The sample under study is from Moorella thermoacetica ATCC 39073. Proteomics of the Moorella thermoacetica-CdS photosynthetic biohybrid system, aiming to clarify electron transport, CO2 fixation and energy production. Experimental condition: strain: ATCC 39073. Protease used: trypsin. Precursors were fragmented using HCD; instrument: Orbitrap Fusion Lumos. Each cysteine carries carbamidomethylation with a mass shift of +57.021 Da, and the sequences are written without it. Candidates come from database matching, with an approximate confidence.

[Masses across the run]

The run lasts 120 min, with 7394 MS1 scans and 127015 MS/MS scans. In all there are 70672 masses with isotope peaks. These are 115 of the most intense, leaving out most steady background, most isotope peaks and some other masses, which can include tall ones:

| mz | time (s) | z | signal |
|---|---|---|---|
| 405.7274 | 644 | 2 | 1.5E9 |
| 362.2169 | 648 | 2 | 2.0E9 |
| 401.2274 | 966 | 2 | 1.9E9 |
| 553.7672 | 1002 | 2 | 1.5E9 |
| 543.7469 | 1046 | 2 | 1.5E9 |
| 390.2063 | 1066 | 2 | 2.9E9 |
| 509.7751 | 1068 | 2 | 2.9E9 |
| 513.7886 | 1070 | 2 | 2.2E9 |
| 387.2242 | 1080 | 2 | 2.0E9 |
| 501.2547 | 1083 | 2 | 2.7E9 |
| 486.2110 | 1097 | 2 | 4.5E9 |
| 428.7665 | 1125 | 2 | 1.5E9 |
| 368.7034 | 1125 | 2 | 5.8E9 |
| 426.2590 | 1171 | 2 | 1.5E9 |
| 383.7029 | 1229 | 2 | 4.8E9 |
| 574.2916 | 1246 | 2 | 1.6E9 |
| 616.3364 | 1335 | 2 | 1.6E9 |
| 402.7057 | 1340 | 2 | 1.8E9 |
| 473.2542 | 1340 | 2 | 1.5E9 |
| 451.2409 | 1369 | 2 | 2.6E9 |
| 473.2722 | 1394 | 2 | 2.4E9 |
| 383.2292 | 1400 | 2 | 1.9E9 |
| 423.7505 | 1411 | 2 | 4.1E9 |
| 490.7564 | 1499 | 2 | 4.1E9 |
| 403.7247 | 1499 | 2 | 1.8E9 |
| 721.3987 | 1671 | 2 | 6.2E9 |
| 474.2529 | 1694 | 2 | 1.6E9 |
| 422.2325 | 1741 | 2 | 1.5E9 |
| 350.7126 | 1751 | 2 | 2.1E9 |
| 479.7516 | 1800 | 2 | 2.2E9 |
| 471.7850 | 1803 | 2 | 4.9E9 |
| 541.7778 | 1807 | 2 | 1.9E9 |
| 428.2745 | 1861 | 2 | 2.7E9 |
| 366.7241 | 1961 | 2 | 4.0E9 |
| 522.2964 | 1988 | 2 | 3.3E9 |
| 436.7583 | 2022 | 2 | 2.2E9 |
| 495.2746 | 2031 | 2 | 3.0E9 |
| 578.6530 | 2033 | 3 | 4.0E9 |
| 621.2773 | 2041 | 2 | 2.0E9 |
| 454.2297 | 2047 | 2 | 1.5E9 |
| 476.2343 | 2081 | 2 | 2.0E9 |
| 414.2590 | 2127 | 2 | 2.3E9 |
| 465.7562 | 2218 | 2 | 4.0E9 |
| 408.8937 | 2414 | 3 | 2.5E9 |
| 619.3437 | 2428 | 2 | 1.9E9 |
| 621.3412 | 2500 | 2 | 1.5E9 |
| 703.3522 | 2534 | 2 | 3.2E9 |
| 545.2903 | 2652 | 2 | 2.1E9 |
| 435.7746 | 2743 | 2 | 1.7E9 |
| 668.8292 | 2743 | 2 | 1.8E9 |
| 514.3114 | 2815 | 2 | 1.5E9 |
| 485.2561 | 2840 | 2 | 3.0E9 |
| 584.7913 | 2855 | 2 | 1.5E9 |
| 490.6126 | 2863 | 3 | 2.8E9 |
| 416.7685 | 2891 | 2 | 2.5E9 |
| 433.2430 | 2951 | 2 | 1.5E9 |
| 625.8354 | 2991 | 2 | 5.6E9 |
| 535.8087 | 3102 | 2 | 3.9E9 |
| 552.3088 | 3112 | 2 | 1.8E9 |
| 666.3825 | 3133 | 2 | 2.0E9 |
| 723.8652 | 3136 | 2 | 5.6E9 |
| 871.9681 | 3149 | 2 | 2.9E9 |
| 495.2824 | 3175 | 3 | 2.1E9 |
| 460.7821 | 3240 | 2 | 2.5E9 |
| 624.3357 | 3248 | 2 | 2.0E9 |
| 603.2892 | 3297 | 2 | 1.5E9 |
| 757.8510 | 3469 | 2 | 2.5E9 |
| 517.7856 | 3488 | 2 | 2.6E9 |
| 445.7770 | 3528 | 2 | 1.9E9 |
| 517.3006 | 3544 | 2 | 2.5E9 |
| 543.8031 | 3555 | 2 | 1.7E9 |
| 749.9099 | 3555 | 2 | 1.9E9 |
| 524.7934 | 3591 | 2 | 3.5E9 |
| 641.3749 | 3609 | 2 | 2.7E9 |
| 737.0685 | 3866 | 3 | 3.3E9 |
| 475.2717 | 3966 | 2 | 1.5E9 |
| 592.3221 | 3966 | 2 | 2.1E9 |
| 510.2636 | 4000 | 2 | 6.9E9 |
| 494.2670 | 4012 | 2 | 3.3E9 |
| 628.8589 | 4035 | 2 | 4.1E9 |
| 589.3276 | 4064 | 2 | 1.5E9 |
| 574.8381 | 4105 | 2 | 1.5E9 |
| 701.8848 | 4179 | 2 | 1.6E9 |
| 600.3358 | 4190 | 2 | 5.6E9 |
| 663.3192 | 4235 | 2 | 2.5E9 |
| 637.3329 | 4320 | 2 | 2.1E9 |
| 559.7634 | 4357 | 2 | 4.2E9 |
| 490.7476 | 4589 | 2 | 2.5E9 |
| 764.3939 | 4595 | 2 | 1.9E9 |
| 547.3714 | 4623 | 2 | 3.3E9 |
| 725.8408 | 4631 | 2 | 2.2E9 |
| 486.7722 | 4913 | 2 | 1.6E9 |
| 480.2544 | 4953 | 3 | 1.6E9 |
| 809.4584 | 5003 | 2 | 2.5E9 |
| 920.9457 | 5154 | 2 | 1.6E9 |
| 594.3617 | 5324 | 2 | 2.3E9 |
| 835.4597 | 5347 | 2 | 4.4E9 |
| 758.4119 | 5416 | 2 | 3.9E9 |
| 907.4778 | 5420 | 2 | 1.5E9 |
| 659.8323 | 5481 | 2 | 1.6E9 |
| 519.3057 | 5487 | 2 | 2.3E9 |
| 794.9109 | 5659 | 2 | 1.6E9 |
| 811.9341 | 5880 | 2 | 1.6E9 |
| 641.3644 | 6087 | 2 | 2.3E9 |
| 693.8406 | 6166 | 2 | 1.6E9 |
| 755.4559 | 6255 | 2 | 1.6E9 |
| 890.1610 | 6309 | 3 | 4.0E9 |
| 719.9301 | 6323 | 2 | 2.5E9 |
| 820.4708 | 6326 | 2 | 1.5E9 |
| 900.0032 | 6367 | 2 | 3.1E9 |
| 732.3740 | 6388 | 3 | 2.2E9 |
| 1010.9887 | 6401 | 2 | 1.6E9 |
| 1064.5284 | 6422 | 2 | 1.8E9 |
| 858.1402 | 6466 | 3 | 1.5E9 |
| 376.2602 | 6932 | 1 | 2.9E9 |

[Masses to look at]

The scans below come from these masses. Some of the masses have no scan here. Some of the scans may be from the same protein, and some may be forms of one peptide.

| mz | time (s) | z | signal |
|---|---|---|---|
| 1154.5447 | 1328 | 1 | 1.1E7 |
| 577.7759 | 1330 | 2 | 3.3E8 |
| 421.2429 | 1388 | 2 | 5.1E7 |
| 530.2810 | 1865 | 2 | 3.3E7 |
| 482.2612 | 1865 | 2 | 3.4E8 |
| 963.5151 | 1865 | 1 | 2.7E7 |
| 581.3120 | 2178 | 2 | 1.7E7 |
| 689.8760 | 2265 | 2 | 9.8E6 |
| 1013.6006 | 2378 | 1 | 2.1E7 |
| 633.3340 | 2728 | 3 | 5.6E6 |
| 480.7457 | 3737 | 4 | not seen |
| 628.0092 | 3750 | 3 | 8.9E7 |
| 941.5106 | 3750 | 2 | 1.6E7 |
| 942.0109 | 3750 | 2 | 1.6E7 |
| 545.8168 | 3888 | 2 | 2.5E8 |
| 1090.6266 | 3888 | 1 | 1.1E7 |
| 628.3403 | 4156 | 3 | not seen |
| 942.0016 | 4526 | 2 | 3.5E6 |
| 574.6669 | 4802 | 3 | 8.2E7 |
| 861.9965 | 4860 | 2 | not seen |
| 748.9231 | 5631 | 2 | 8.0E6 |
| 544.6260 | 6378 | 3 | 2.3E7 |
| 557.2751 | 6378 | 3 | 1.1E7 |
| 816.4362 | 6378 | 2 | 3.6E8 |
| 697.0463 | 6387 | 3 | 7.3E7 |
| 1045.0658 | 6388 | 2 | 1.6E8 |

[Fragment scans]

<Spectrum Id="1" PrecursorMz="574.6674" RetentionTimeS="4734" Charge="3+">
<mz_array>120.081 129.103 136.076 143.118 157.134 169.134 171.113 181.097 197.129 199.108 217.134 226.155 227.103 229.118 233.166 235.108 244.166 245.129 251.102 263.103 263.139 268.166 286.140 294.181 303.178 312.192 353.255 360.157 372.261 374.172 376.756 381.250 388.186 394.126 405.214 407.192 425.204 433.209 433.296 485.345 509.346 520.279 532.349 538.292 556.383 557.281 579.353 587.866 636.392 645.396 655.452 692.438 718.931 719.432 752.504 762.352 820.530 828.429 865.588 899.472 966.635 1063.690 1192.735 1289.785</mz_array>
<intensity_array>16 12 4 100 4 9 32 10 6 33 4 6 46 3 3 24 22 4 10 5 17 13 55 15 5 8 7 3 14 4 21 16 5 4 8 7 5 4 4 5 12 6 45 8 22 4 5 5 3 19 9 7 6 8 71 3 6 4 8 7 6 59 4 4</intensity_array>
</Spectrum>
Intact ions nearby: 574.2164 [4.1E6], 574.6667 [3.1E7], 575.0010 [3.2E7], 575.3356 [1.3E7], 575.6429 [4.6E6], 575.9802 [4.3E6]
Rank 1: GIDFPEPTLPVAIKPK
Probability: 99%
Lower-ranked matches: none
Source protein: Elongation factor G (Moth_1142, Q2RJD3)
Fragment matches:
244.17,y2
372.26,y3
485.35,y4
556.38,y5
655.45,y6
752.50,y7
376.76,y7^2
865.59,y8
433.30,y8^2
966.64,y9
1063.69,y10
532.35,y10^2
1192.74,y11
1289.79,y12
645.40,y12^2
718.93,y13^2
171.11,b2
286.14,b3
433.21,b4
129.10,y1-H2O
226.16,y2-H2O
587.87,y11-H2O^2
636.39,y12-H2O^2
143.12,a2
405.21,a4
169.13,internal PV-CO
181.10,internal PT-H2O
197.13,internal PV
199.11,internal PT
217.13,internal FP-CO
227.10,internal PE
229.12,internal ID
235.11,internal DF-CO
245.13,internal FP
263.10,internal DF
268.17,internal PVA
294.18,internal PTL-H2O
312.19,internal PTL
360.16,internal DFP
374.17,internal FPE
381.25,internal LPVA
425.20,internal PEPT
509.35,internal PVAIK
538.29,internal PEPTL
579.35,internal PTLPVA
120.08,Imm-F
719.43,y13^2 isotope
Further peaks fit a co-eluting peptide: DYDAVFIATGLHASSR (3+), giving b3 394.13, y5 557.28, y8 828.43, y9 899.47

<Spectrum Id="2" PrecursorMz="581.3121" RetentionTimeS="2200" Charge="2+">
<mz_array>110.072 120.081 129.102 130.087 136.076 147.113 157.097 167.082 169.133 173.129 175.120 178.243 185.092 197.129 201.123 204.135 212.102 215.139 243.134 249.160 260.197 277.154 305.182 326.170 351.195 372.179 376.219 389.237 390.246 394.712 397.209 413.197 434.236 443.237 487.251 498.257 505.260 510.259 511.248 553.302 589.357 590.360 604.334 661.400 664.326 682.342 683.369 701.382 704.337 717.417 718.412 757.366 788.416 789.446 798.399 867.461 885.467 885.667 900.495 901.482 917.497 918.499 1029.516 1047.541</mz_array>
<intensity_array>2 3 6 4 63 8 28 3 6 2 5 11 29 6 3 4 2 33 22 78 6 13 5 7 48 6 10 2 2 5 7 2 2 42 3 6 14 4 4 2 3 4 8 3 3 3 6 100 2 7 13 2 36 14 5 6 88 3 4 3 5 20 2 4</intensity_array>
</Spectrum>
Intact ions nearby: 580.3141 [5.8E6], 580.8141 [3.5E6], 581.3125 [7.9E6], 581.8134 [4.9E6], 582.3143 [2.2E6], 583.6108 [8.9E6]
Rank 1: YLPSPVEATGK
Probability: 99%
Lower-ranked matches: none
Source protein: Elongation factor G (Moth_1142, Q2RJD3)
Fragment matches:
147.11,y1
204.14,y2
305.18,y3
376.22,y4
505.26,y5
604.33,y6
701.38,y7
351.20,y7^2
788.42,y8
394.71,y8^2
885.47,y9
443.24,y9^2
277.15,b2
129.10,y1-H2O
130.09,y1-NH3
487.25,y5-H2O
683.37,y7-H2O
867.46,y9-H2O
434.24,y9-H2O^2
249.16,a2
157.10,internal PS-CO
167.08,internal PS-H2O
169.13,internal PV-CO
185.09,internal PS
197.13,internal PV
326.17,internal PVE
397.21,internal PVEA
498.26,internal PVEAT
510.26,internal PSPVE
136.08,Imm-Y

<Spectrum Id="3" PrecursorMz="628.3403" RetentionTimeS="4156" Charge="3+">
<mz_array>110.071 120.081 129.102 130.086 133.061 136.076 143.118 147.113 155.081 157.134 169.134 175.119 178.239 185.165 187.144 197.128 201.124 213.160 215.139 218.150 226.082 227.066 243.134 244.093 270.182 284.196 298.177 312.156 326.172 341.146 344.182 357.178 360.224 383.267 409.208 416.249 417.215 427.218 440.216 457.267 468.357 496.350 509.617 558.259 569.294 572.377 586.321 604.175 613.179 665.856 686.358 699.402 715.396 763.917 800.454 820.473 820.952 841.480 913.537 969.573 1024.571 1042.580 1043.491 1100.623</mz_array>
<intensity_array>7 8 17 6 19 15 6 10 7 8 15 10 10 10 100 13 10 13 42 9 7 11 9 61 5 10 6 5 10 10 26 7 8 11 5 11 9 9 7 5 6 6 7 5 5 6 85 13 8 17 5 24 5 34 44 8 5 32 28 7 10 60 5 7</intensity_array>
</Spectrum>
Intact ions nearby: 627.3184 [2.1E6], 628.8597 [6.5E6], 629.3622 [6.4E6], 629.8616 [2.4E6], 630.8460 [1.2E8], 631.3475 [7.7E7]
Rank 1: N[Deamidated]QLPVTEMKPGDIGAIAK
Probability: 80%
Lower-ranked matches: NQ[Deamidated]LPVTEMKPGDIGAIAK, probability 20%
Localization is not certain.
Source protein: Elongation factor G (Moth_1142, Q2RJD3)
Fragment matches for the leading candidate:
147.11,y1
218.15,y2
572.38,y6
841.48,y9
969.57,y10
1100.62,y11
665.86,y13^2
715.40,y14^2
763.92,y15^2
509.62,y15^3
244.09,b2
357.18,b3
129.10,y1-H2O
130.09,y1-NH3
201.12,y2-NH3
226.08,b2-H2O
227.07,b2-NH3
298.18,internal PVT
427.22,internal PVTE
440.22,internal PGDIG
558.26,internal PVTEM
686.36,internal PVTEMK

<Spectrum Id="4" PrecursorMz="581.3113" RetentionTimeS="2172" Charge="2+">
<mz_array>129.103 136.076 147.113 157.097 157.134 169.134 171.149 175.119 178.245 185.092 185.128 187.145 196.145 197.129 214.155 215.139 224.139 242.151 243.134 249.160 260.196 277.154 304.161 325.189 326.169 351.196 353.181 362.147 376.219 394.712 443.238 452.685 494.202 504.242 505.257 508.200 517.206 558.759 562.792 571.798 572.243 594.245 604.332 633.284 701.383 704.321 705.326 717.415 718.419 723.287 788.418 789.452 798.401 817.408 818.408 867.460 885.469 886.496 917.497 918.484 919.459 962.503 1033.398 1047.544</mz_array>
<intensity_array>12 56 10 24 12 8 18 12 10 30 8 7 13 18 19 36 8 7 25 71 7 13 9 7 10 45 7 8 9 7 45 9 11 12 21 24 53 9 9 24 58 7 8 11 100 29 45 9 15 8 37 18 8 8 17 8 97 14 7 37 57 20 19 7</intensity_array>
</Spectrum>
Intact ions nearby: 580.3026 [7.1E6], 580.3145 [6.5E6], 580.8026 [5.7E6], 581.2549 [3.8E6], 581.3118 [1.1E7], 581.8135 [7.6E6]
The same precursor as scan 2 and at about the same time. The peaks in common include that scan's y5, y6, y7, y7^2, y8, y8^2, y9 and y9^2.
Rank 1: YLPSPVEATGK
Probability: 99%
Lower-ranked matches: none
Source protein: Elongation factor G (Moth_1142, Q2RJD3)
Fragment matches:
147.11,y1
376.22,y4
505.26,y5
604.33,y6
701.38,y7
351.20,y7^2
788.42,y8
394.71,y8^2
885.47,y9
443.24,y9^2
277.15,b2
129.10,y1-H2O
867.46,y9-H2O
249.16,a2
326.17,internal PVE
136.08,Imm-Y

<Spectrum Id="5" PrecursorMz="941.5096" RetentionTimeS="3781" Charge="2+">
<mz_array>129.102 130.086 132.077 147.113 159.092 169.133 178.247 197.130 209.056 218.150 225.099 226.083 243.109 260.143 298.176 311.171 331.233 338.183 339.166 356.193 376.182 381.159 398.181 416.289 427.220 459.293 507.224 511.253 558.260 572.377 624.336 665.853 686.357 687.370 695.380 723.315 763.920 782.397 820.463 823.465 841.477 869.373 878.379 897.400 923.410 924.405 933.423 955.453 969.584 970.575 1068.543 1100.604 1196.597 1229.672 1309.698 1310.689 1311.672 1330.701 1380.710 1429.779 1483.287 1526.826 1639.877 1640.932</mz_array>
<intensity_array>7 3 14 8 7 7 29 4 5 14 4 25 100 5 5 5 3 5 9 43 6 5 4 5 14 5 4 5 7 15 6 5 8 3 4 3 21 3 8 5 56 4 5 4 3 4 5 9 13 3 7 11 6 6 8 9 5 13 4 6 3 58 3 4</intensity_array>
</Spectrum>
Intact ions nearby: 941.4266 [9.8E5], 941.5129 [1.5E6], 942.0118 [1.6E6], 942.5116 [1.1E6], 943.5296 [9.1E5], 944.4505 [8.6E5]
Rank 1: NQLPVTEMKPGDIGAIAK
Probability: 99%
Lower-ranked matches: none
Source protein: Elongation factor G (Moth_1142, Q2RJD3)
Fragment matches:
147.11,y1
218.15,y2
331.23,y3
459.29,y5
572.38,y6
841.48,y9
969.58,y10
1100.60,y11
1229.67,y12
1330.70,y13
665.85,y13^2
1429.78,y14
1526.83,y15
763.92,y15^2
1639.88,y16
820.46,y16^2
243.11,b2
356.19,b3
782.40,b7
129.10,y1-H2O
130.09,y1-NH3
823.47,y9-H2O
225.10,b2-H2O
226.08,b2-NH3
338.18,b3-H2O
339.17,b3-NH3
169.13,internal PV-CO
197.13,internal PV
260.14,internal MK
298.18,internal PVT
427.22,internal PVTE
511.25,internal PGDIGA
558.26,internal PVTEM
686.36,internal PVTEMK

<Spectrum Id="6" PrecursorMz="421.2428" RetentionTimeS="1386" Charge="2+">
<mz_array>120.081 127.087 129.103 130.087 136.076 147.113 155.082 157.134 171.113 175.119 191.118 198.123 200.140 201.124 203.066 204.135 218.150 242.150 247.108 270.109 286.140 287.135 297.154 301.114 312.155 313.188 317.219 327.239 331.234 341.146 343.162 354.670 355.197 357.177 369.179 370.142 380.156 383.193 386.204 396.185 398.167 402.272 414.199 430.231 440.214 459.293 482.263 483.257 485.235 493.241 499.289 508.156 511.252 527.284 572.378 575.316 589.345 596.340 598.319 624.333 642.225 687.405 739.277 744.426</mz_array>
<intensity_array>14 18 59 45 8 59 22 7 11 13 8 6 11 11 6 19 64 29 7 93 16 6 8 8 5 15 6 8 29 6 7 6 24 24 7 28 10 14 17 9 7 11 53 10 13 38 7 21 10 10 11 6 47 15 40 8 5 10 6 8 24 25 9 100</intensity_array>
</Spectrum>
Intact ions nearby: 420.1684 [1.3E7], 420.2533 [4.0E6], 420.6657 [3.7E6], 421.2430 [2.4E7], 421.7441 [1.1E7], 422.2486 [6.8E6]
Relative to scan 5, the neutral mass is about 1040.53 Da lighter. Recurring here: scan 5's y1, y2, y3, y5 and y6.
Rank 1: PGDIGAIAK
Probability: 99%
Lower-ranked matches: none
Source protein: Elongation factor G (Moth_1142, Q2RJD3)
Fragment matches:
147.11,y1
218.15,y2
331.23,y3
402.27,y4
459.29,y5
572.38,y6
687.41,y7
744.43,y8
155.08,b2
270.11,b3
383.19,b4
440.21,b5
511.25,b6
624.33,b7
129.10,y1-H2O
130.09,y1-NH3
200.14,y2-H2O
201.12,y2-NH3
493.24,b6-H2O
127.09,a2
355.20,a4
483.26,a6
596.34,a7
171.11,internal IG
242.15,internal IGA
286.14,internal GDI
313.19,internal GAIA
343.16,internal GDIG
357.18,internal DIGA

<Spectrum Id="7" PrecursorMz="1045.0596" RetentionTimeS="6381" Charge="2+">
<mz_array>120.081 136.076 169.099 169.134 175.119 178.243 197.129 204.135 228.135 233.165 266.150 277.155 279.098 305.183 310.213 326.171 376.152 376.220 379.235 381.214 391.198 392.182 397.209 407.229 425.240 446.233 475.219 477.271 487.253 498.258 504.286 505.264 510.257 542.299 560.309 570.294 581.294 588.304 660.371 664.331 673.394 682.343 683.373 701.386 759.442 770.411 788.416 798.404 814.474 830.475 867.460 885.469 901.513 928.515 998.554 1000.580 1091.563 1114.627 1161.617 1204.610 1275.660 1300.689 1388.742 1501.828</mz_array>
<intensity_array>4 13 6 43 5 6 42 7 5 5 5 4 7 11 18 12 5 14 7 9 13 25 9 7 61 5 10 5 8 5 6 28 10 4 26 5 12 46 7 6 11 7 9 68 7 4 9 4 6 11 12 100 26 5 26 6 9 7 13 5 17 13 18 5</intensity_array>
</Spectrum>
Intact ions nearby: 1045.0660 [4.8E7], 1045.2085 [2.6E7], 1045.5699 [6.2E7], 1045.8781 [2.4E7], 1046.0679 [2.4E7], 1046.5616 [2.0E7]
Relative to scan 2, the neutral mass is about 927.49 Da heavier. Recurring here: scan 2's y2, y3, y4, y5, y8 and y9.
Rank 1: PVLDYIINYLPSPVEATGK
Probability: 99%
Lower-ranked matches: none
Source protein: Elongation factor G (Moth_1142, Q2RJD3)
Fragment matches:
204.14,y2
305.18,y3
376.22,y4
505.26,y5
788.42,y8
885.47,y9
998.55,y10
1161.62,y11
1275.66,y12
1501.83,y14
197.13,b2
310.21,b3
425.24,b4
588.30,b5
701.39,b6
814.47,b7
928.52,b8
1388.74,b12
487.25,y5-H2O
770.41,y8-H2O
867.46,y9-H2O
407.23,b4-H2O
570.29,b5-H2O
683.37,b6-H2O
169.13,a2
560.31,a5
673.39,a6
228.14,internal IN
277.16,internal YI
279.10,internal DY
326.17,internal PVE
381.21,internal PSPV
391.20,internal INY
392.18,internal LDY
397.21,internal PVEA
498.26,internal PVEAT
504.29,internal YIIN
510.26,internal PSPVE
581.29,internal PSPVEA
136.08,Imm-Y

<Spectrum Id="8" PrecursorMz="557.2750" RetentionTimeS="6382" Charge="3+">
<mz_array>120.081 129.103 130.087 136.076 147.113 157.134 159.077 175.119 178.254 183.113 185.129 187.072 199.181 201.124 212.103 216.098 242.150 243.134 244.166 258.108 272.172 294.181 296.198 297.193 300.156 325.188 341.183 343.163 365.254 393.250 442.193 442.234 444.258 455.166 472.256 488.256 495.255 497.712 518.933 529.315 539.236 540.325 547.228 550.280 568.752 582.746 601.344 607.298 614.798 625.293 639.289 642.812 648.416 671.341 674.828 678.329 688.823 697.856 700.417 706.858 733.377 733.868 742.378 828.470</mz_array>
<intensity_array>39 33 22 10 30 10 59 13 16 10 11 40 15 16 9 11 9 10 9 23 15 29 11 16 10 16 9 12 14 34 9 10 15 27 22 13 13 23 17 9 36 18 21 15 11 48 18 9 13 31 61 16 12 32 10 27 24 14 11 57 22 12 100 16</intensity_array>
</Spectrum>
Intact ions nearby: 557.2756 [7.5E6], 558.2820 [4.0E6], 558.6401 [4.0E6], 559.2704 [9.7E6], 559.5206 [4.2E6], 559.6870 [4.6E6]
Rank 1: DAAALEGENLAALVFK + a calcium ion in place of two protons (+37.947 Da) (site open)
Probability: 90%
Lower-ranked matches: none
Source protein: Elongation factor G (Moth_1142, Q2RJD3)
Fragment matches:
147.11,y1
294.18,y2
393.25,y3
550.28,y10^2
614.80,y11^2
671.34,y12^2
706.86,y13^2
742.38,y14^2
495.26,y14^3
518.93,y15^3
187.07,b2
258.11,b3
442.23,b5
129.10,y1-H2O
130.09,y1-NH3
697.86,y13-H2O^2
733.38,y14-H2O^2
733.87,y14-NH3^2
159.08,a2
157.13,internal AL-CO
185.13,internal AL
243.13,internal LE
300.16,internal LEG
120.08,Imm-F

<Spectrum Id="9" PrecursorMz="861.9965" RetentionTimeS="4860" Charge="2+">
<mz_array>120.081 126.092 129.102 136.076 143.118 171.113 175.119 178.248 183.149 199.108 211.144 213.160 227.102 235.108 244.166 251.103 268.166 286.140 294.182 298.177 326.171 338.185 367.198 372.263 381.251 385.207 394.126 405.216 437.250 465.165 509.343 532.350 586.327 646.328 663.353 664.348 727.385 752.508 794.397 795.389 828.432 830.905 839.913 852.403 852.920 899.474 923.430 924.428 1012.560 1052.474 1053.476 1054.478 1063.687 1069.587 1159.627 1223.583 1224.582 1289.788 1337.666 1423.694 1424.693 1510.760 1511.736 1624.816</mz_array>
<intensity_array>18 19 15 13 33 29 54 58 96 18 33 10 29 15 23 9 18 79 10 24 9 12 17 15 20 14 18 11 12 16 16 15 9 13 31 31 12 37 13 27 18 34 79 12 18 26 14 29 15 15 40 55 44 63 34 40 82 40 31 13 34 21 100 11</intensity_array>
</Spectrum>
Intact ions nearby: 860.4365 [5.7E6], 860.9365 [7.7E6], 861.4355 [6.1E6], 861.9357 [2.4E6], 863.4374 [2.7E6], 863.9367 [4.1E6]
Rank 1: GIDFPEPTLPVAIKPK picked at isotope +1
Probability: 90%
Lower-ranked matches: none
Source protein: Elongation factor G (Moth_1142, Q2RJD3)
Fragment matches:
244.17,y2
372.26,y3
752.51,y7
1063.69,y10
532.35,y10^2
1289.79,y12
171.11,b2
286.14,b3
129.10,y1-H2O
143.12,a2
120.08,Imm-F

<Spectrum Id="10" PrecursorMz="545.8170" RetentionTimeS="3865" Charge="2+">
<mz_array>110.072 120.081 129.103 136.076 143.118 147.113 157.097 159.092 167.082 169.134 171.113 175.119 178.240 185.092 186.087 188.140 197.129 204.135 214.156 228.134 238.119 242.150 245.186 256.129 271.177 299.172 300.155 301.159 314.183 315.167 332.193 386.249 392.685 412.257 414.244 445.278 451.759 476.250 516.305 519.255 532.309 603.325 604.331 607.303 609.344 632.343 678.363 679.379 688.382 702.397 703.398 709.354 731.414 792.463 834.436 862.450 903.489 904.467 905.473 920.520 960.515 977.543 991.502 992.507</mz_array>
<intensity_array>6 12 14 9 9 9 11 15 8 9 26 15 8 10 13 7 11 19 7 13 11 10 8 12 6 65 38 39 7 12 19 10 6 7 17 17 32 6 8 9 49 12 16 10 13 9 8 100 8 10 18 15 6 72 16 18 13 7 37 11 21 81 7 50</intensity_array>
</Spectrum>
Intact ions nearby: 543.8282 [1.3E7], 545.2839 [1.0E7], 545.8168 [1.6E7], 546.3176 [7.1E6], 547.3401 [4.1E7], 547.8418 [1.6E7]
Rank 1: IGQLFSLQGK
Probability: 99%
Lower-ranked matches: none
Source protein: Elongation factor G (Moth_1142, Q2RJD3)
Fragment matches:
147.11,y1
204.14,y2
332.19,y3
445.28,y4
532.31,y5
679.38,y6
792.46,y7
920.52,y8
977.54,y9
171.11,b2
299.17,b3
412.26,b4
129.10,y1-H2O
314.18,y3-H2O
315.17,y3-NH3
903.49,y8-NH3
451.76,y8-H2O^2
960.52,y9-NH3
143.12,a2
271.18,a3
186.09,internal GQ
214.16,internal QL-CO
242.15,internal QL
476.25,internal QLFS
120.08,Imm-F

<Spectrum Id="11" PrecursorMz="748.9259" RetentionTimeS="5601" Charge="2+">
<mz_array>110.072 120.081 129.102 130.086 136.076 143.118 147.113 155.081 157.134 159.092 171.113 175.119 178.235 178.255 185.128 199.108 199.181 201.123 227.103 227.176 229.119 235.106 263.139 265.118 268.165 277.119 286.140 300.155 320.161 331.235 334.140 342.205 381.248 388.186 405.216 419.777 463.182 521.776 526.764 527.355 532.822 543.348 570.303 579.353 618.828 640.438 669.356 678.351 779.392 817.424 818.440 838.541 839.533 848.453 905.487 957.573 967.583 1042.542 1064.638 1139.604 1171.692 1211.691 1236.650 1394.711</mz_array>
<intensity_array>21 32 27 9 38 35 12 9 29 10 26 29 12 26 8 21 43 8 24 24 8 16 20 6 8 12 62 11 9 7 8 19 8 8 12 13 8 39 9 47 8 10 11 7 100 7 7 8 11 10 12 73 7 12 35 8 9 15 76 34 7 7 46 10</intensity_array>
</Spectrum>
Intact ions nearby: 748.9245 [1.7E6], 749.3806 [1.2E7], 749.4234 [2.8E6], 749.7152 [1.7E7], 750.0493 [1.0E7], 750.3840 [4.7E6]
Relative to scan 1, this peptide measures about 225.14 Da lighter. Recurring here: that scan's b2 and b3. Moved by the same mass: that scan's y3 to 147.11 (y1 here), y5 to 331.24 (y3 here), y7 to 527.36 (y5 here), y8 to 640.44 (y6 here), y10 to 838.54 (y8 here).
Rank 1: GIDFPEPTLPVAIK
Probability: 99%
Lower-ranked matches: none
Source protein: Elongation factor G (Moth_1142, Q2RJD3)
Fragment matches:
147.11,y1
331.24,y3
527.36,y5
640.44,y6
838.54,y8
419.78,y8^2
967.58,y9
1064.64,y10
532.82,y10^2
171.11,b2
286.14,b3
129.10,y1-H2O
130.09,y1-NH3
143.12,a2
268.17,internal PVA
381.25,internal LPVA
579.35,internal PTLPVA
120.08,Imm-F

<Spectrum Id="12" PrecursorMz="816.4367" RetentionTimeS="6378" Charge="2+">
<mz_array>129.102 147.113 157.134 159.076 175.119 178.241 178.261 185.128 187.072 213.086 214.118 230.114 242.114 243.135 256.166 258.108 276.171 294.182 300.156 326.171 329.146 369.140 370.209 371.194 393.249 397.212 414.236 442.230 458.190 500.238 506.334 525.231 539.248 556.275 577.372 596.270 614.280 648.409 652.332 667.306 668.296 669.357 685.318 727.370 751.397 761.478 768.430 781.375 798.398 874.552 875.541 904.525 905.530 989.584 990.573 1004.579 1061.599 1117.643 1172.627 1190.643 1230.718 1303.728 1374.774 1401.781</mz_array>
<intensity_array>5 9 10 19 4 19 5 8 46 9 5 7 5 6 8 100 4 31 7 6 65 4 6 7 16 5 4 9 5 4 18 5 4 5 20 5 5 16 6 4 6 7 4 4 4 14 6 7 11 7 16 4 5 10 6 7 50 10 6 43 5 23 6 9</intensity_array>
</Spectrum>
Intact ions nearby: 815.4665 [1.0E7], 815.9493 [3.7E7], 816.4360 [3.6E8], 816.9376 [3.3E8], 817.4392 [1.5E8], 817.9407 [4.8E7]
Against scan 8, this peptide measures about 37.94 Da lighter. Recurring here: scan 8's b2, b3, b5, y1, y2 and y3.
Rank 1: DAAALEGENLAALVFK
Probability: 99%
Lower-ranked matches: none
Source protein: Elongation factor G (Moth_1142, Q2RJD3)
Fragment matches:
147.11,y1
294.18,y2
393.25,y3
506.33,y4
577.37,y5
648.41,y6
875.54,y8
1004.58,y9
1061.60,y10
1190.64,y11
1303.73,y12
1374.77,y13
187.07,b2
258.11,b3
329.15,b4
442.23,b5
129.10,y1-H2O
276.17,y2-H2O
1172.63,y11-H2O
159.08,a2
230.11,a3
414.24,a5
157.13,internal AL-CO
185.13,internal AL
214.12,internal AAA
243.14,internal LE
256.17,internal AAL
300.16,internal LEG
370.21,internal NLAA
371.19,internal ALEG
Further peaks fit a co-eluting peptide: TQGNLQDLFLNVLR (2+), giving y1 175.12, y7 874.55, y8 989.58, y9 1117.64, y10 1230.72, y12 1401.78

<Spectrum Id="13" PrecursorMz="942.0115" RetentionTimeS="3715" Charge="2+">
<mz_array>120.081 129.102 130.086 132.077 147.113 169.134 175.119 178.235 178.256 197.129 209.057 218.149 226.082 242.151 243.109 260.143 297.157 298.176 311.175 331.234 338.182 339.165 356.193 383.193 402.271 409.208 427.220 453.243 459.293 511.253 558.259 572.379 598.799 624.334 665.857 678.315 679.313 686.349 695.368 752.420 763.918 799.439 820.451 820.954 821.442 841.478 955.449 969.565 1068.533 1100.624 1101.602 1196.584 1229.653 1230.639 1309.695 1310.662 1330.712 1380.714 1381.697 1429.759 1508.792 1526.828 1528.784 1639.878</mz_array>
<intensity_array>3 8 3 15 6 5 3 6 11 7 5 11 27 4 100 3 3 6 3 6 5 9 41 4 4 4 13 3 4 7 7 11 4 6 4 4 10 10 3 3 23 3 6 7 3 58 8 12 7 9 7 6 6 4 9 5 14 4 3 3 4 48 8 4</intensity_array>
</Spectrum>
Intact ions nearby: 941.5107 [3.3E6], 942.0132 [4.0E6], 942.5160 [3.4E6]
Rank 1: NQLPVTEMKPGDIGAIAK picked at isotope +1
Probability: 99%
Lower-ranked matches: none
Source protein: Elongation factor G (Moth_1142, Q2RJD3)
Fragment matches:
147.11,y1
218.15,y2
331.23,y3
402.27,y4
459.29,y5
572.38,y6
841.48,y9
969.57,y10
1100.62,y11
1229.65,y12
1330.71,y13
665.86,y13^2
1429.76,y14
1526.83,y15
763.92,y15^2
820.45,y16^2
243.11,b2
356.19,b3
453.24,b4
129.10,y1-H2O
130.09,y1-NH3
226.08,b2-NH3
338.18,b3-H2O
339.17,b3-NH3
169.13,internal PV-CO
197.13,internal PV
242.15,internal QL
260.14,internal MK
298.18,internal PVT
383.19,internal PGDI
427.22,internal PVTE
511.25,internal PGDIGA
558.26,internal PVTEM
820.95,y16^2 isotope

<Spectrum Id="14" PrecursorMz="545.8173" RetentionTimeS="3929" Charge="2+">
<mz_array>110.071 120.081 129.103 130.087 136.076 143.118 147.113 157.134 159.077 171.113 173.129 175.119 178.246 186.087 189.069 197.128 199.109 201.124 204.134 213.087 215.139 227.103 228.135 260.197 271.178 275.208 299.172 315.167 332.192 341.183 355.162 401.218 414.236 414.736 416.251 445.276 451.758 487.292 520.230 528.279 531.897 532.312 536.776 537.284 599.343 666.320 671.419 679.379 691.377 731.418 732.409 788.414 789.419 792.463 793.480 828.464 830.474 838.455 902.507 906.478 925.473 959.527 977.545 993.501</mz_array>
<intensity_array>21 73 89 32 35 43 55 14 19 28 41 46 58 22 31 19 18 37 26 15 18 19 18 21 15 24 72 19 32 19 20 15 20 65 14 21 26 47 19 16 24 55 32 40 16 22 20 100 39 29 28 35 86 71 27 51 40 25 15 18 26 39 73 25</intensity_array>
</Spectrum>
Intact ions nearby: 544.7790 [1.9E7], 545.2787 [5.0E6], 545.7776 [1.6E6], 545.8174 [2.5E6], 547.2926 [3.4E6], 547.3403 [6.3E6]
The same precursor as scan 10. Recurring here: scan 10's y1, y2, y3, y4, y5, y6, y7 and y9.
Rank 1: IGQLFSLQGK
Probability: 99%
Lower-ranked matches: none
Source protein: Elongation factor G (Moth_1142, Q2RJD3)
Fragment matches:
147.11,y1
204.13,y2
332.19,y3
445.28,y4
532.31,y5
679.38,y6
792.46,y7
977.55,y9
171.11,b2
299.17,b3
129.10,y1-H2O
130.09,y1-NH3
315.17,y3-NH3
902.51,y8-H2O
451.76,y8-H2O^2
959.53,y9-H2O
143.12,a2
271.18,a3
120.08,Imm-F

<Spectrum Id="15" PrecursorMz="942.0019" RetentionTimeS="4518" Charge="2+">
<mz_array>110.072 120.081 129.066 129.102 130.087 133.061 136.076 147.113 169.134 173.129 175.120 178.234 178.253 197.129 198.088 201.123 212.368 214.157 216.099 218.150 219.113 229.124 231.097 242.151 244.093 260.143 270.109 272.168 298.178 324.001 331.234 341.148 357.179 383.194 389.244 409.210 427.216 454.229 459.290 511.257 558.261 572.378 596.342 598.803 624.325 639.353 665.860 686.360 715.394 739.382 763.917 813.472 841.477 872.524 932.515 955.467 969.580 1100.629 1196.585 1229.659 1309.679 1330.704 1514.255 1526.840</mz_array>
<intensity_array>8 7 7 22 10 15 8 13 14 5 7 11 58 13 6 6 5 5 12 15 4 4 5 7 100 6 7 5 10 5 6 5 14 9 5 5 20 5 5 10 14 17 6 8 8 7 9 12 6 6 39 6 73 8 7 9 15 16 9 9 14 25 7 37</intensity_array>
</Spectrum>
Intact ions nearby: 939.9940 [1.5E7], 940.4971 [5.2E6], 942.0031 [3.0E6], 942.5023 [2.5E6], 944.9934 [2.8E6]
Against scan 5, this peptide measures about 0.98 Da heavier. Shared peaks include scan 5's y9, y10, y11, y12, y13, y13^2, y15 and y15^2. Moved by the same mass: that scan's b2 to 244.09, b3 to 357.18.
Rank 1: N[Deamidated]QLPVTEMKPGDIGAIAK
Probability: 80%
Lower-ranked matches: NQ[Deamidated]LPVTEMKPGDIGAIAK, probability 20%
Localization is not certain.
Source protein: Elongation factor G (Moth_1142, Q2RJD3)
Fragment matches for the leading candidate:
147.11,y1
218.15,y2
331.23,y3
459.29,y5
572.38,y6
841.48,y9
969.58,y10
1100.63,y11
1229.66,y12
1330.70,y13
665.86,y13^2
715.39,y14^2
1526.84,y15
763.92,y15^2
244.09,b2
357.18,b3
454.23,b4
1196.59,b11
598.80,b11^2
129.10,y1-H2O
130.09,y1-NH3
201.12,y2-NH3
216.10,a2
129.07,internal GA
169.13,internal PV-CO
197.13,internal PV
214.16,internal QL-CO
231.10,internal TE
242.15,internal QL
260.14,internal MK
270.11,internal PGD
298.18,internal PVT
383.19,internal PGDI
427.22,internal PVTE
558.26,internal PVTEM
686.36,internal PVTEMK

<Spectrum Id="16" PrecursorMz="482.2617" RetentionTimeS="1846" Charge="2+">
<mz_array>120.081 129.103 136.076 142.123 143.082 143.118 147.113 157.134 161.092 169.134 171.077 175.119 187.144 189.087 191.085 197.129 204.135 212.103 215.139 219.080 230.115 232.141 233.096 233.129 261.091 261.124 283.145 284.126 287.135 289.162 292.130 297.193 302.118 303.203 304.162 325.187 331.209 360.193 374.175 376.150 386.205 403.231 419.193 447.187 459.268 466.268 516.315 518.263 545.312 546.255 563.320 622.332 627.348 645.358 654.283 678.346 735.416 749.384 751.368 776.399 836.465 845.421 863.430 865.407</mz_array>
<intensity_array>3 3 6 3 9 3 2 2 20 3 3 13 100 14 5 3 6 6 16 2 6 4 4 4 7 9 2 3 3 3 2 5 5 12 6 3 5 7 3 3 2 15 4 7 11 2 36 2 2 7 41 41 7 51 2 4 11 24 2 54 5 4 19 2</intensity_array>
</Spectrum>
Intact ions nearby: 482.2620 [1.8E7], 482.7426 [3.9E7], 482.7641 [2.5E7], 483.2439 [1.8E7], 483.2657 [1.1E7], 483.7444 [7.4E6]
Rank 1: TIADPYVGK
Probability: 99%
Lower-ranked matches: none
Source protein: Elongation factor G (Moth_1142, Q2RJD3)
Fragment matches:
147.11,y1
204.14,y2
303.20,y3
466.27,y4
563.32,y5
678.35,y6
749.38,y7
215.14,b2
129.10,y1-H2O
197.13,b2-H2O
187.14,a2
284.13,internal ADP
360.19,internal PYV
376.15,internal DPY
447.19,internal ADPY
136.08,Imm-Y
Further peaks fit a co-eluting peptide: TSMELVER (2+), giving y1 175.12, b2 189.09, y2 304.16, y3 403.23, y4 516.32, y5 645.36, y6 776.40, y7 863.43

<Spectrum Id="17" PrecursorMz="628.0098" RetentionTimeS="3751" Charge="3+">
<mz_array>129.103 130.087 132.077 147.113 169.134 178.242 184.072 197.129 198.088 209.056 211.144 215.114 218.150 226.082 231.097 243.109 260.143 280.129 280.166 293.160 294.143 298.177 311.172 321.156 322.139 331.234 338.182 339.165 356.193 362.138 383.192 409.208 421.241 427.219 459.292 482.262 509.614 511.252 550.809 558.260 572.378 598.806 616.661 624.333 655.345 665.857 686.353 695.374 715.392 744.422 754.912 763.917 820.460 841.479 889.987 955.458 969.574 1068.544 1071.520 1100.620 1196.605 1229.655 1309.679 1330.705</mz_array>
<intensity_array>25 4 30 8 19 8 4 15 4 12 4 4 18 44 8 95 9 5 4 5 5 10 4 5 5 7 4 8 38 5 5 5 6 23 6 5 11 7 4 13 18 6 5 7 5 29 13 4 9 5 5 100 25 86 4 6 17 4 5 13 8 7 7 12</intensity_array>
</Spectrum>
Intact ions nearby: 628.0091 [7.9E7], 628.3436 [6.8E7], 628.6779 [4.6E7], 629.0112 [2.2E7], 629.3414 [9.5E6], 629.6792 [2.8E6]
Same neutral mass as scan 5, in a different charge state and at about the same time. The peaks in common include that scan's y9, y10, y11, y12, y13, y13^2, y15^2 and y16^2.
Rank 1: NQLPVTEMKPGDIGAIAK
Probability: 99%
Lower-ranked matches: none
Source protein: Elongation factor G (Moth_1142, Q2RJD3)
Fragment matches:
147.11,y1
218.15,y2
331.23,y3
459.29,y5
572.38,y6
744.42,y8
841.48,y9
421.24,y9^2
969.57,y10
1100.62,y11
550.81,y11^2
1229.66,y12
1330.71,y13
665.86,y13^2
715.39,y14^2
763.92,y15^2
509.61,y15^3
820.46,y16^2
243.11,b2
356.19,b3
129.10,y1-H2O
130.09,y1-NH3
754.91,y15-H2O^2
226.08,b2-NH3
338.18,b3-H2O
339.17,b3-NH3
215.11,a2
169.13,internal PV-CO
197.13,internal PV
211.14,internal LP
231.10,internal TE
260.14,internal MK
280.17,internal PVT-H2O
298.18,internal PVT
362.14,internal TEM
383.19,internal PGDI
427.22,internal PVTE
511.25,internal PGDIGA
558.26,internal PVTEM
686.35,internal PVTEMK

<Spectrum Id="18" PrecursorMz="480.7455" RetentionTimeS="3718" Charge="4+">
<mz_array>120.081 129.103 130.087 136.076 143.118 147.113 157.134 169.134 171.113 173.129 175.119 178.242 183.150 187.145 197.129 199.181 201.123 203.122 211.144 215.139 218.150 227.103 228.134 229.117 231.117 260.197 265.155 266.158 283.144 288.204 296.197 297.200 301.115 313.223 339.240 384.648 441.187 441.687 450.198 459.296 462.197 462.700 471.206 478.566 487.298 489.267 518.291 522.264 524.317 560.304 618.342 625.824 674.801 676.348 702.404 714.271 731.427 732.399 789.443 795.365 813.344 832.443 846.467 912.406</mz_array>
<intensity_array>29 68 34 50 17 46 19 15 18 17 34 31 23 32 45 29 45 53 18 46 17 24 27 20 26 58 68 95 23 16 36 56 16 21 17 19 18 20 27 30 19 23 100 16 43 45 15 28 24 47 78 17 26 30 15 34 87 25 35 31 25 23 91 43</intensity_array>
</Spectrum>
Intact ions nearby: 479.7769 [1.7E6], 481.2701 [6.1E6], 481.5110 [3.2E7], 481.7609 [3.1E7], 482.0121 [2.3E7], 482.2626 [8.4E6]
Rank 1: NQLPVTEMKPGDIGAIAK and a calcium ion in place of two protons (+37.947 Da), position not fixed by the fragments
Probability: 40%
Lower-ranked matches: none
Source protein: Elongation factor G (Moth_1142, Q2RJD3), if the peptide is right
Fragment matches:
147.11,y1
218.15,y2
459.30,y5
522.26,y15^3
674.80,b12^2
795.37,b15^2
129.10,y1-H2O
130.09,y1-NH3
201.12,y2-NH3
313.22,y3-H2O

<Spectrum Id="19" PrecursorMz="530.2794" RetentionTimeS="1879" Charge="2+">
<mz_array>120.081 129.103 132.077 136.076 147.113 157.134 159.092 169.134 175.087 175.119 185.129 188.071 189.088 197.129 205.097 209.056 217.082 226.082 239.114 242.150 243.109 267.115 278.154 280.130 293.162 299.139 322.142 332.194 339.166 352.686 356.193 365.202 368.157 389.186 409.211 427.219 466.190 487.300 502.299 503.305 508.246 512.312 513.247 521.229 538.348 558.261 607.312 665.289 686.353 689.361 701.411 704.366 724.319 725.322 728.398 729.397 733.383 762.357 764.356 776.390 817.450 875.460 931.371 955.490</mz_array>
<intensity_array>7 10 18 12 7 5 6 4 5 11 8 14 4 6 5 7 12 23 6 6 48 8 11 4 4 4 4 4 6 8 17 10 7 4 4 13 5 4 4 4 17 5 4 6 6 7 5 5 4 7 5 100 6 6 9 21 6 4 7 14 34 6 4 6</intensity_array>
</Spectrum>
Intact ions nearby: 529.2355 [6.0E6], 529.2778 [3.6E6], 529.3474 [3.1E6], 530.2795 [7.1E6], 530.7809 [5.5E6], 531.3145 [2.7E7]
Relative to scan 5, this peptide measures about 822.46 Da lighter. Shared peaks include scan 5's b2, b3 and y1. Moved by the same mass, divided by the ion's charge: scan 5's y13 to 508.25 (y4 here), y14 to 607.31 (y5 here), y15 to 704.37 (y6 here), y15^2 to 352.69 (y6^2 here).
Rank 1: NQLPVTEMK
Probability: 99%
Lower-ranked matches: none
Source protein: Elongation factor G (Moth_1142, Q2RJD3)
Fragment matches:
147.11,y1
278.15,y2
508.25,y4
607.31,y5
704.37,y6
352.69,y6^2
817.45,y7
243.11,b2
356.19,b3
129.10,y1-H2O
389.19,y3-H2O
686.35,y6-H2O
226.08,b2-NH3
339.17,b3-NH3
169.13,internal PV-CO
197.13,internal PV
242.15,internal QL
427.22,internal PVTE
558.26,internal PVTEM

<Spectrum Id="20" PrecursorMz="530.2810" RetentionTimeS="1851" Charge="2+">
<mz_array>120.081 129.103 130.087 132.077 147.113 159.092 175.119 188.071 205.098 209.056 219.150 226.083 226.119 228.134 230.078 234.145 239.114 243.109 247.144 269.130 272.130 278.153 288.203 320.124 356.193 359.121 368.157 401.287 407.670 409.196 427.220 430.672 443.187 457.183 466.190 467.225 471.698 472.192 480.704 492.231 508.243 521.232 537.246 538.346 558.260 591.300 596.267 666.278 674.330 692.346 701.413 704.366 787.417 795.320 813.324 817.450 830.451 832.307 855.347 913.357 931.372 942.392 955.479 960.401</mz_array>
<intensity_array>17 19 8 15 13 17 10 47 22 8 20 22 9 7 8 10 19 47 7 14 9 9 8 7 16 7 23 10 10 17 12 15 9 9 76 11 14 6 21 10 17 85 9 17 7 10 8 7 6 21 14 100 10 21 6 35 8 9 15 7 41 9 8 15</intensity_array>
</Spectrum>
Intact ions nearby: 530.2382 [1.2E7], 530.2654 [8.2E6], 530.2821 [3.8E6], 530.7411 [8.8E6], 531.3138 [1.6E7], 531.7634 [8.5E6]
Same precursor as scan 19 and at about the same time. The peaks in common include scan 19's b2, b3, y1, y2, y4, y6 and y7.
Rank 1: NQLPVTEMK
Probability: 99%
Lower-ranked matches: none
Source protein: Elongation factor G (Moth_1142, Q2RJD3)
Fragment matches:
147.11,y1
278.15,y2
508.24,y4
704.37,y6
817.45,y7
243.11,b2
356.19,b3
129.10,y1-H2O
130.09,y1-NH3
226.08,b2-NH3
427.22,internal PVTE
558.26,internal PVTEM

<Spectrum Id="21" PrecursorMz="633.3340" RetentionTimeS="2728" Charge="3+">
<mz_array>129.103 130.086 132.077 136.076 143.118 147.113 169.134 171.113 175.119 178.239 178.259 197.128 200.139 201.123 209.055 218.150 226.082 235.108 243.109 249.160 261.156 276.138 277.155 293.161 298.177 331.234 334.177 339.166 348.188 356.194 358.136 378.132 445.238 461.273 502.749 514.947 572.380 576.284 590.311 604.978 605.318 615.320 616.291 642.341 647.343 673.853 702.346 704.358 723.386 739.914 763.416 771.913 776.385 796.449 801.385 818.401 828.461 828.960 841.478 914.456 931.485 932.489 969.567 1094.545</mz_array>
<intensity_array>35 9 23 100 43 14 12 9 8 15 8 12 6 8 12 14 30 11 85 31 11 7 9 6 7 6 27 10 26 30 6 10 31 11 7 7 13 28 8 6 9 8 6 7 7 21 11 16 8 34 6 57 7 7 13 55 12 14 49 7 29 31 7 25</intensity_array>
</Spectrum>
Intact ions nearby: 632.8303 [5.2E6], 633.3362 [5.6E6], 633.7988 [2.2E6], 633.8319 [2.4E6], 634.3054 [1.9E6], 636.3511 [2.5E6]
Relative to scan 17, the neutral mass is about 15.97 Da heavier. Recurring here: that scan's b2, b3, y1, y2, y3, y6, y9 and y10. Moved by the same mass, divided by the ion's charge: that scan's y13^2 to 673.85, y14^2 to 723.39, y15^2 to 771.91, y15^3 to 514.95, y16^2 to 828.46.
Rank 1: NQLPVTEM[Oxidation]KPGDIGAIAK
Probability: 90%
Lower-ranked matches: none
Source protein: Elongation factor G (Moth_1142, Q2RJD3)
Fragment matches:
147.11,y1
218.15,y2
331.23,y3
572.38,y6
841.48,y9
969.57,y10
673.85,y13^2
723.39,y14^2
771.91,y15^2
514.95,y15^3
828.46,y16^2
243.11,b2
356.19,b3
129.10,y1-H2O
130.09,y1-NH3
200.14,y2-H2O
201.12,y2-NH3
739.91,y15-CH4SO^2
226.08,b2-NH3
339.17,b3-NH3
298.18,internal PVT
378.13,internal TEM[Oxidation]
702.35,internal PVTEM[Oxidation]K
828.96,y16^2 isotope

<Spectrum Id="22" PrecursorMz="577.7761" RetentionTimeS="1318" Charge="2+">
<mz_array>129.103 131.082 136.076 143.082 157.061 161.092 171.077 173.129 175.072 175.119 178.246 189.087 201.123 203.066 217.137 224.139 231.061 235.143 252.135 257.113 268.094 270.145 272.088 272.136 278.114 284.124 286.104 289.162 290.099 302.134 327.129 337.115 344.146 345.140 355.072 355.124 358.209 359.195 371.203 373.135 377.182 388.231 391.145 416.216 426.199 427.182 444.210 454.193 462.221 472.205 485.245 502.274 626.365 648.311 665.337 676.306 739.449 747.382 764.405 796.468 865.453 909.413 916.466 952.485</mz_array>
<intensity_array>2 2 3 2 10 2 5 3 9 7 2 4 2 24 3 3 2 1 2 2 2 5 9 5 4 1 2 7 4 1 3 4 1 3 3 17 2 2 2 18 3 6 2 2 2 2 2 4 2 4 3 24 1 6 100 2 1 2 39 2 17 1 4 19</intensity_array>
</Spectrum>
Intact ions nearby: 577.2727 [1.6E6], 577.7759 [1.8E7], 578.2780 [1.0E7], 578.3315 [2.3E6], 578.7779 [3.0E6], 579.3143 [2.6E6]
Rank 1: SDSTVYNVNR
Probability: 99%
Lower-ranked matches: none
Source protein: Elongation factor G (Moth_1142, Q2RJD3)
Fragment matches:
175.12,y1
289.16,y2
388.23,y3
502.27,y4
665.34,y5
764.41,y6
865.45,y7
952.49,y8
203.07,b2
290.10,b3
391.15,b4
272.14,y2-NH3
371.20,y3-NH3
485.25,y4-NH3
648.31,y5-NH3
747.38,y6-NH3
272.09,b3-H2O
373.14,b4-H2O
472.21,b5-H2O
175.07,a2
161.09,internal ST-CO
171.08,internal ST-H2O
173.13,internal TV-CO
189.09,internal ST
201.12,internal TV
278.11,internal YN
377.18,internal VYN
136.08,Imm-Y

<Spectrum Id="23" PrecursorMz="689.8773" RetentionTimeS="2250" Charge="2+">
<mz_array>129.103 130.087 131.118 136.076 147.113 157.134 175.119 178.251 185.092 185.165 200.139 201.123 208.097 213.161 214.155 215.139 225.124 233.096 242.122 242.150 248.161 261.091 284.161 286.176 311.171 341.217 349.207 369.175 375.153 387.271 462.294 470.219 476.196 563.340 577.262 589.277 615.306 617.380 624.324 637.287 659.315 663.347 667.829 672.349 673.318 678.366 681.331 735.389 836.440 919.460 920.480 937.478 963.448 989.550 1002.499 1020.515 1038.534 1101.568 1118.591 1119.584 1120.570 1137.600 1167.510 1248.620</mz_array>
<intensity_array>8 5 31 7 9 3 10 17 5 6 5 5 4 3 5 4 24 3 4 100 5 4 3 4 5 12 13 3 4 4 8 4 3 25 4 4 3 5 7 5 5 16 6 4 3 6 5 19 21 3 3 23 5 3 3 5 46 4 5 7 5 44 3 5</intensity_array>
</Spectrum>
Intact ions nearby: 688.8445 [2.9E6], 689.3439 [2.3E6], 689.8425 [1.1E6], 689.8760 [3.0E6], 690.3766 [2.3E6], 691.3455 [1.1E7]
Rank 1: LQVTTTGDTLTTK
Probability: 99%
Lower-ranked matches: none
Source protein: Elongation factor G (Moth_1142, Q2RJD3)
Fragment matches:
147.11,y1
248.16,y2
349.21,y3
462.29,y4
563.34,y5
678.37,y6
735.39,y7
836.44,y8
937.48,y9
1038.53,y10
1137.60,y11
242.15,b2
341.22,b3
129.10,y1-H2O
130.09,y1-NH3
1020.52,y10-H2O
1119.58,y11-H2O
1120.57,y11-NH3
1248.62,y12-NH3
624.32,y12-H2O^2
225.12,b2-NH3
214.16,a2
201.12,internal VT
215.14,internal TL
375.15,internal TTGD

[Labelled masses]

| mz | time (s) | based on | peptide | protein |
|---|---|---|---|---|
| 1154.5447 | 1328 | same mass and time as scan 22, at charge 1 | SDSTVYNVNR | Elongation factor G (Q2RJD3) |
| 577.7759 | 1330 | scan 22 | SDSTVYNVNR | Elongation factor G (Q2RJD3) |
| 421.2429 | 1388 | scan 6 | PGDIGAIAK | Elongation factor G (Q2RJD3) |
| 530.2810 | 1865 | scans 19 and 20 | NQLPVTEMK | Elongation factor G (Q2RJD3) |
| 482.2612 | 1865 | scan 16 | TIADPYVGK | Elongation factor G (Q2RJD3) |
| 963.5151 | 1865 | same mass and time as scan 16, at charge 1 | TIADPYVGK | Elongation factor G (Q2RJD3) |
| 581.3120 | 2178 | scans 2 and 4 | YLPSPVEATGK | Elongation factor G (Q2RJD3) |
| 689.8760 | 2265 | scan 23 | LQVTTTGDTLTTK | Elongation factor G (Q2RJD3) |
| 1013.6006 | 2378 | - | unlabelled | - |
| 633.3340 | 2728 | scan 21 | NQLPVTEM[Oxidation]KPGDIGAIAK | Elongation factor G (Q2RJD3) |
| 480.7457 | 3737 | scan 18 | NQLPVTEMKPGDIGAIAK with a calcium ion in place of two protons (+37.947 Da); the site is not settled (only a guess) | Elongation factor G (Q2RJD3), if the peptide is right |
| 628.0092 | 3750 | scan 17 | NQLPVTEMKPGDIGAIAK | Elongation factor G (Q2RJD3) |
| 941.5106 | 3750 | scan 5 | NQLPVTEMKPGDIGAIAK | Elongation factor G (Q2RJD3) |
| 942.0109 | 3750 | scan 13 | NQLPVTEMKPGDIGAIAK picked at isotope +1 | Elongation factor G (Q2RJD3) |
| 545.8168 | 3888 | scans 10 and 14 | IGQLFSLQGK | Elongation factor G (Q2RJD3) |
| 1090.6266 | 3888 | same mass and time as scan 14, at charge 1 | IGQLFSLQGK | Elongation factor G (Q2RJD3) |
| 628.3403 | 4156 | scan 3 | N[Deamidated]QLPVTEMKPGDIGAIAK (site uncertain) | Elongation factor G (Q2RJD3) |
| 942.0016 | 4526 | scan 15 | N[Deamidated]QLPVTEMKPGDIGAIAK (site uncertain) | Elongation factor G (Q2RJD3) |
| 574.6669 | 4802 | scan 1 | GIDFPEPTLPVAIKPK | Elongation factor G (Q2RJD3) |
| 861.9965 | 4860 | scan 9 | GIDFPEPTLPVAIKPK picked at isotope +1 | Elongation factor G (Q2RJD3) |
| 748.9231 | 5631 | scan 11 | GIDFPEPTLPVAIK | Elongation factor G (Q2RJD3) |
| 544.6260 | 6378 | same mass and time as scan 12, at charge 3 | DAAALEGENLAALVFK | Elongation factor G (Q2RJD3) |
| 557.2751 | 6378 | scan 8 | DAAALEGENLAALVFK + a calcium ion in place of two protons (+37.947 Da) (site open) | Elongation factor G (Q2RJD3) |
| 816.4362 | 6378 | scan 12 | DAAALEGENLAALVFK | Elongation factor G (Q2RJD3) |
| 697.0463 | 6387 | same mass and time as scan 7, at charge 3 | PVLDYIINYLPSPVEATGK | Elongation factor G (Q2RJD3) |
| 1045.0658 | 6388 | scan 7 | PVLDYIINYLPSPVEATGK | Elongation factor G (Q2RJD3) |

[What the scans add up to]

- Scans 1, 2, 3, 4, 5, 6, 7, 8, 9, 10, 11, 12, 13, 14, 15, 16, 17, 19, 20, 21, 22 and 23: 12 peptides of Elongation factor G (Moth_1142, Q2RJD3). These scans cover residues 265-308, 321-330, 336-376 and 384-399 of its 680 residues. Scan 18 may belong here too.